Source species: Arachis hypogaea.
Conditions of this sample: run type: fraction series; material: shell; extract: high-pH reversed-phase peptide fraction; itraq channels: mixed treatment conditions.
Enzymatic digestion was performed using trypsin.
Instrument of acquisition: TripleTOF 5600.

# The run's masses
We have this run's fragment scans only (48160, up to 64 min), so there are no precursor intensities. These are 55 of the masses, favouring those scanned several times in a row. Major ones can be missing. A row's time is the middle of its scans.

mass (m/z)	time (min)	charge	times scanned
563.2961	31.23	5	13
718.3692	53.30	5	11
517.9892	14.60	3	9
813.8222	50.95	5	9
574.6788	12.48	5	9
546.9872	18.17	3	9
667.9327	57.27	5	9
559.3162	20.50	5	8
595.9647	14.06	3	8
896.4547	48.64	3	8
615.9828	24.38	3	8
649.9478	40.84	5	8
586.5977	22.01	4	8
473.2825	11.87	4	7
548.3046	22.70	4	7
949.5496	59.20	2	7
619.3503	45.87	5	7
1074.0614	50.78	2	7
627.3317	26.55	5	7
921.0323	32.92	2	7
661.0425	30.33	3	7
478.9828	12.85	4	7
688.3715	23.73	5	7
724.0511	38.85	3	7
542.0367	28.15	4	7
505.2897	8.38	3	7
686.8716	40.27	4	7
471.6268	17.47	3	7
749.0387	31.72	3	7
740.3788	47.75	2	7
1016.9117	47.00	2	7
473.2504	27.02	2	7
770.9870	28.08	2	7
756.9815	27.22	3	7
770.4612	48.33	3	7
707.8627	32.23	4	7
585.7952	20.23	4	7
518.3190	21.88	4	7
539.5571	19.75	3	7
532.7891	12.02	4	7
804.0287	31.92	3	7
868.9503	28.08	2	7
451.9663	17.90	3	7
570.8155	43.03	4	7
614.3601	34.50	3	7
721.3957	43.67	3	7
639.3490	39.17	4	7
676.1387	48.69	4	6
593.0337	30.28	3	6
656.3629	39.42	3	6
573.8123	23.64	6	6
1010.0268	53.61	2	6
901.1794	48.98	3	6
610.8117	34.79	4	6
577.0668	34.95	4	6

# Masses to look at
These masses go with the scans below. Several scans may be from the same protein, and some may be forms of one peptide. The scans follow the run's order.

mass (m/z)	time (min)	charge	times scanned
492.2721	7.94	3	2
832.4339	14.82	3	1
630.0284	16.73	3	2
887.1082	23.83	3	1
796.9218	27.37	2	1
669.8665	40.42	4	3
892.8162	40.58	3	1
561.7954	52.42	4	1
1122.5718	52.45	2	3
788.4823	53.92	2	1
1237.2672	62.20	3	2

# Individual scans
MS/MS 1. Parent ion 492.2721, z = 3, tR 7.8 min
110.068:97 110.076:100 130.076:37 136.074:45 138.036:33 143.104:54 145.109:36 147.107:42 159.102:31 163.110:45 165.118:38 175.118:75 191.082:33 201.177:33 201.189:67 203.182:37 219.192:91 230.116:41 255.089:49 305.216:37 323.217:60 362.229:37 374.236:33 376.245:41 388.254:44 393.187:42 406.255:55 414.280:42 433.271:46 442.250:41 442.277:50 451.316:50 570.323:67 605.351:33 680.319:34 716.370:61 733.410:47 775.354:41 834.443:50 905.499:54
Assigned peaks: y1 175.118 | y3 393.187 | y5 605.351 | y6 733.410 | y7 834.443 | y8 905.499 | b1 442.277 | b2 570.323 | y6-NH3 716.370 | a1 414.280 | intact tag 305.216
Best hit: [iTRAQ8plex]-HQATQIVSMR
Assignment confidence: 0.99
From: C2 domain-containing protein (Ahy_A02g007528, A0A445ECN7)

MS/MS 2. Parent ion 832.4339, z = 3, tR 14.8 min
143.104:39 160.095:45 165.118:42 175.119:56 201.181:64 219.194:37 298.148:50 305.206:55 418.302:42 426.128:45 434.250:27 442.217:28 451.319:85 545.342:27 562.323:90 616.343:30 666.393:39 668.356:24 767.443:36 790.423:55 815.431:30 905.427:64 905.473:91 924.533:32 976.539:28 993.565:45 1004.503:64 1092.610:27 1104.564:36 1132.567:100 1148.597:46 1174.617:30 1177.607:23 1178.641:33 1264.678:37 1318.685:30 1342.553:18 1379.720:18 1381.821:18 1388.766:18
Assigned peaks: y1 451.319 | y4 767.443 | y6 993.565 | y9 1264.678 | b1 434.250 | b2 562.323 | b4 790.423 | b6 1004.503 | b7 1132.567 | b9 1318.685 | y6-NH3 976.539
Best hit: [iTRAQ8plex]-EQLDDVQVSPSPETSQK[iTRAQ8plex]
Assignment confidence: 0.99
From: D-isomer specific 2-hydroxyacid dehydrogenase NAD-binding domain-containing protein (Ahy_A04g018105, A0A445DCW1)

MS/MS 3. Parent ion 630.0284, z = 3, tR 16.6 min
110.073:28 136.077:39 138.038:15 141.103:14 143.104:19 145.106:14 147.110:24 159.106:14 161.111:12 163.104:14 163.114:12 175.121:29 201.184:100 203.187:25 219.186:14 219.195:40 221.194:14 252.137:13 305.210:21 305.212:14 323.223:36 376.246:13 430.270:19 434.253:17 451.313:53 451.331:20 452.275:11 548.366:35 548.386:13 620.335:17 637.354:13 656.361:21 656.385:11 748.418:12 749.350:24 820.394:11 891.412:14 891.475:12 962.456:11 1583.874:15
Assigned peaks: y1 175.121 | y4 430.270 | y6 656.361 | b1 452.275 | b6-H2O++ 656.385 | Imm-Y 136.077 | intact tag 305.212
Best hit: [iTRAQ8plex]-FYANK[iTRAQ8plex]PELAAR
Assignment confidence: 0.90
From: Trafficking protein particle complex subunit 6B (Ahy_A06g027452, A0A445CNP7)

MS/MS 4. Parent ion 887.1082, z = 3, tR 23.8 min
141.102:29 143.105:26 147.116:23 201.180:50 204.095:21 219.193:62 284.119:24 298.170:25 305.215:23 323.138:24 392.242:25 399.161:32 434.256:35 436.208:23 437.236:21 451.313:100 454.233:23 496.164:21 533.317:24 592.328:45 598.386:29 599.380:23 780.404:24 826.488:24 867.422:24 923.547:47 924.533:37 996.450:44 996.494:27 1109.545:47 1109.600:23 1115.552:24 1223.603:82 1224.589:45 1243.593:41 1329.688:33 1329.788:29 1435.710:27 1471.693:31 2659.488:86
Assigned peaks: y1 451.313 | y2 598.386 | y4 826.488 | y5 923.547 | y10 1435.710 | b1 392.242 | b3 592.328 | b5 780.404 | b6 867.422 | b7 996.494 | b8 1109.545 | b9 1223.603
Best hit: [iTRAQ8plex]-SAESTSEINPADDNPDIFK[iTRAQ8plex] picked at isotope +1
Assignment confidence: 0.90
Close rivals: [iTRAQ8plex]-SAESTSEIN[Deamidated]PADDNPDIFK[iTRAQ8plex] [0.05]
A deamidated peptide is hard to tell from a heavier isotope of the unmodified one.
From: Conserved oligomeric Golgi complex subunit 3 (Ahy_B04g068883, A0A444ZB32)

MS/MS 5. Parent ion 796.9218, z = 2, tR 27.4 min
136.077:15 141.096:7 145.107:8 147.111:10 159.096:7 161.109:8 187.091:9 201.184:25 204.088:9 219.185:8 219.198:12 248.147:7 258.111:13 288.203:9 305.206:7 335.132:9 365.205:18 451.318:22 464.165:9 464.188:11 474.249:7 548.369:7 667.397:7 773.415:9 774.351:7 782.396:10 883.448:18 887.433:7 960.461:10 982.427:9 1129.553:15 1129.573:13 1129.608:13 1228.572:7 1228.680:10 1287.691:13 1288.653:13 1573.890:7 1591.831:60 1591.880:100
Assigned peaks: none made
Best hit: not identified

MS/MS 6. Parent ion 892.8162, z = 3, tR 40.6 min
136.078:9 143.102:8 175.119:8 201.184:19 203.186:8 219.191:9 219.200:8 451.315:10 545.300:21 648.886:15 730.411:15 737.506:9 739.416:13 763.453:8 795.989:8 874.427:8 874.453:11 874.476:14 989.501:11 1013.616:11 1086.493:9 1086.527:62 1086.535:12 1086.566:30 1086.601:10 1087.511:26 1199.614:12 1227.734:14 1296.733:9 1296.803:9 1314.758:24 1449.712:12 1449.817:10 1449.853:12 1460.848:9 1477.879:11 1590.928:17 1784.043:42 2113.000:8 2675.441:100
Assigned peaks: y1 175.119 | y4 545.300 | y7 874.453 | y8 989.501 | y9 1086.535 | y10 1199.614 | y12 1449.712 | b1 737.506 | b3 1013.616 | b5 1227.734 | b6 1314.758 | b7++ 739.416 | b8 1590.928 | b6-H2O++ 648.886 | b7-H2O++ 730.411 | Imm-Y 136.078
Best hit: [iTRAQ8plex]-K[iTRAQ8plex]FETLSYLPDLTDEQLR
Assignment confidence: 0.99
From: Ribulose bisphosphate carboxylase small subunit (rbcS, A0A075M506)

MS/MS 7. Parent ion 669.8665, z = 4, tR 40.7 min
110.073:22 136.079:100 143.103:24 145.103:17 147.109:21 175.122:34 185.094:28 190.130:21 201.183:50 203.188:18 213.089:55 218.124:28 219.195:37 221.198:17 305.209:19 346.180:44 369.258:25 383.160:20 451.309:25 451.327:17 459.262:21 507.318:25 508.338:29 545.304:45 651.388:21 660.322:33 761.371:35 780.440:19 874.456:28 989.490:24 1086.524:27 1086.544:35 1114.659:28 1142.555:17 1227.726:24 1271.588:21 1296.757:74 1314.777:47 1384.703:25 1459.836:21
The same neutral mass as scan 6, in a different charge state and at about the same time. The peaks in common include scan 6's b6, y1, y4, y7, y8 and y9.
Assigned peaks: y1 175.122 | y4 545.304 | y5 660.322 | y6 761.371 | y7 874.456 | y8 989.490 | y9 1086.544 | b1++ 369.258 | b3++ 507.318 | b4 1114.659 | b6 1314.777 | b6-H2O 1296.757 | b7-H2O 1459.836 | intact tag 305.209
Best hit: [iTRAQ8plex]-K[iTRAQ8plex]FETLSYLPDLTDEQLR
Assignment confidence: 0.99
From: Ribulose bisphosphate carboxylase small subunit (rbcS, A0A075M506)

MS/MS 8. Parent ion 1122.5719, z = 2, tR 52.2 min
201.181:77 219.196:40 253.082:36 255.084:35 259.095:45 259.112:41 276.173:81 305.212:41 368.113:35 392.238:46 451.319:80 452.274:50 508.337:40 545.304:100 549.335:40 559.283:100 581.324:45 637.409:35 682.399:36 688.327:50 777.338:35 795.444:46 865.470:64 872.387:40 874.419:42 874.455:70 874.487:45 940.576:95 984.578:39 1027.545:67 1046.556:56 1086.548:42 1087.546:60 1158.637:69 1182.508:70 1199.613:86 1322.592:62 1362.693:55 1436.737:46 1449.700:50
Against scan 6, the neutral mass is about 432.30 Da lighter. Shared peaks include scan 6's y4, y7, y9, y10 and y12. Shifted by that mass: that scan's b3 to 581.324 (b2 here), b5 to 795.444 (b4 here), b8 to 1158.637 (b7 here).
Assigned peaks: y4 545.304 | y7 874.455 | y9 1086.548 | y10 1199.613 | y11 1362.693 | y12 1449.700 | b1 452.274 | b2 581.324 | b4 795.444 | b7 1158.637 | b6-H2O 1027.545 | intact tag 305.212
Best hit: [iTRAQ8plex]-FETLSYLPDLTDEQLR
Assignment confidence: 0.99
From: Ribulose bisphosphate carboxylase small subunit (rbcS, A0A075M506)

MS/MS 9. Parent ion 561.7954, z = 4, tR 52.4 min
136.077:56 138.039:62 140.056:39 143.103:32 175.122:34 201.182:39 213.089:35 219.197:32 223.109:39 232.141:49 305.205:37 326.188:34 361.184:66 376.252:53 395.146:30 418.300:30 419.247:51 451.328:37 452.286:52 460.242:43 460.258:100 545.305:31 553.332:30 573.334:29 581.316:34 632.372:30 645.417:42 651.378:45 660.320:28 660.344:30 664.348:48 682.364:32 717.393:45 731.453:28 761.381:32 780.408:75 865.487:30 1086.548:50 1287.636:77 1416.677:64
Same neutral mass as scan 8, in a different charge state and at about the same time. Shared peaks include scan 8's b1, b2, y4 and y9.
Assigned peaks: y1 175.122 | y4 545.305 | y5 660.320 | y6 761.381 | y9 1086.548 | b1 452.286 | b2 581.316 | b3 682.364 | b3-H2O 664.348 | a2 553.332 | Imm-Y 136.077
Best hit: [iTRAQ8plex]-FETLSYLPDLTDEQLR
Assignment confidence: 0.99
From: Ribulose bisphosphate carboxylase small subunit (rbcS, A0A075M506)

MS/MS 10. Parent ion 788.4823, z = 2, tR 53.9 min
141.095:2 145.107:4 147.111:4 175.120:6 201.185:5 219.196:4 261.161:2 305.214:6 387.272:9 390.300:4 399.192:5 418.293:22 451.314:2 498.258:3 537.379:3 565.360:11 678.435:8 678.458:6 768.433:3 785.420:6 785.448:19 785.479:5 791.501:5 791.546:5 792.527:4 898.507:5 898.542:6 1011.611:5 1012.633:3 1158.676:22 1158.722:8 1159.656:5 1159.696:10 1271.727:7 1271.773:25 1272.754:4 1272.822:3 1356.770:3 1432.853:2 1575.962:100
Assigned peaks: y1 175.120 | y3 387.272 | y7 785.448 | y8 898.542 | y9 1011.611 | y10 1158.676 | b1 418.293 | b2 565.360 | b3 678.458 | b4 791.546 | y7-NH3 768.433 | a1 390.300 | a2 537.379 | PVSDV internal 498.258 | intact tag 305.214
Best hit: [iTRAQ8plex]-IFLIPVSDVIR
Assignment confidence: 0.99
From: Nitrogen regulatory protein P-II (Ahy_B06g080742, A0A444YIU5)

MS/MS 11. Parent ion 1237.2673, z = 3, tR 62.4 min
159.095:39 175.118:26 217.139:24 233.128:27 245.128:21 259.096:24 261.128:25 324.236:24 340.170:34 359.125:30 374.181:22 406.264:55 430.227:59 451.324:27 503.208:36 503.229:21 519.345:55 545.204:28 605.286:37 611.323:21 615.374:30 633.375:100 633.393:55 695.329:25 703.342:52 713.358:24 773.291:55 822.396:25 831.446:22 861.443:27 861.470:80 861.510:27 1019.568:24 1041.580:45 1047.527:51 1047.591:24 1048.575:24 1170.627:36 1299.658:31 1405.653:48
Assigned peaks: y1 175.118 | y7 831.446 | y9 1041.580 | y10 1170.627 | y11 1299.658 | b1 406.264 | b2 519.345 | b3 633.393 | b5 861.470 | b9 1405.653 | b3-H2O 615.374 | EPFE internal 503.208
Best hit: [iTRAQ8plex]-TINPMWNEDLMFVAAEPFEEPLVLTVEDR
Assignment confidence: 0.55
Close rivals: [iTRAQ8plex]-TINPMWNEDLMFVAAEPFEEPLILSVEDR [0.35]
Different peptides fit this precursor.

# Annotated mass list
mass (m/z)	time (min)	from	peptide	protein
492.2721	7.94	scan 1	[iTRAQ8plex]-HQATQIVSMR	C2 domain-containing protein (A0A445ECN7)
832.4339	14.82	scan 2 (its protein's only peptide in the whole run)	[iTRAQ8plex]-EQLDDVQVSPSPETSQK[iTRAQ8plex]	D-isomer specific 2-hydroxyacid dehydrogenase NAD-binding domain-containing protein (A0A445DCW1) (rests on one peptide)
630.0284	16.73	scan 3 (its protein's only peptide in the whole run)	[iTRAQ8plex]-FYANK[iTRAQ8plex]PELAAR	Trafficking protein particle complex subunit 6B (A0A445CNP7) (rests on one peptide)
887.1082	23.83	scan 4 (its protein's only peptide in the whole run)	[iTRAQ8plex]-SAESTSEINPADDNPDIFK[iTRAQ8plex] picked at isotope +1	Conserved oligomeric Golgi complex subunit 3 (A0A444ZB32) (rests on one peptide)
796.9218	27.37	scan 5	unassigned	-
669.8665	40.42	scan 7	[iTRAQ8plex]-K[iTRAQ8plex]FETLSYLPDLTDEQLR	rbcS
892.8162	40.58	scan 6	[iTRAQ8plex]-K[iTRAQ8plex]FETLSYLPDLTDEQLR	rbcS
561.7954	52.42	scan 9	[iTRAQ8plex]-FETLSYLPDLTDEQLR	rbcS
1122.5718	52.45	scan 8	[iTRAQ8plex]-FETLSYLPDLTDEQLR	rbcS
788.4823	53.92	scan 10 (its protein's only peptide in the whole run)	[iTRAQ8plex]-IFLIPVSDVIR	Nitrogen regulatory protein P-II (A0A444YIU5) (rests on one peptide)
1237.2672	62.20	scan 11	[iTRAQ8plex]-TINPMWNEDLMFVAAEPFEEPLVLTVEDR (uncertain)	-

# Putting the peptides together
- Scans 6, 7, 8 and 9: 2 peptides of Ribulose bisphosphate carboxylase small subunit (rbcS, A0A075M506). These scans cover residues 62-78 of its 160 residues.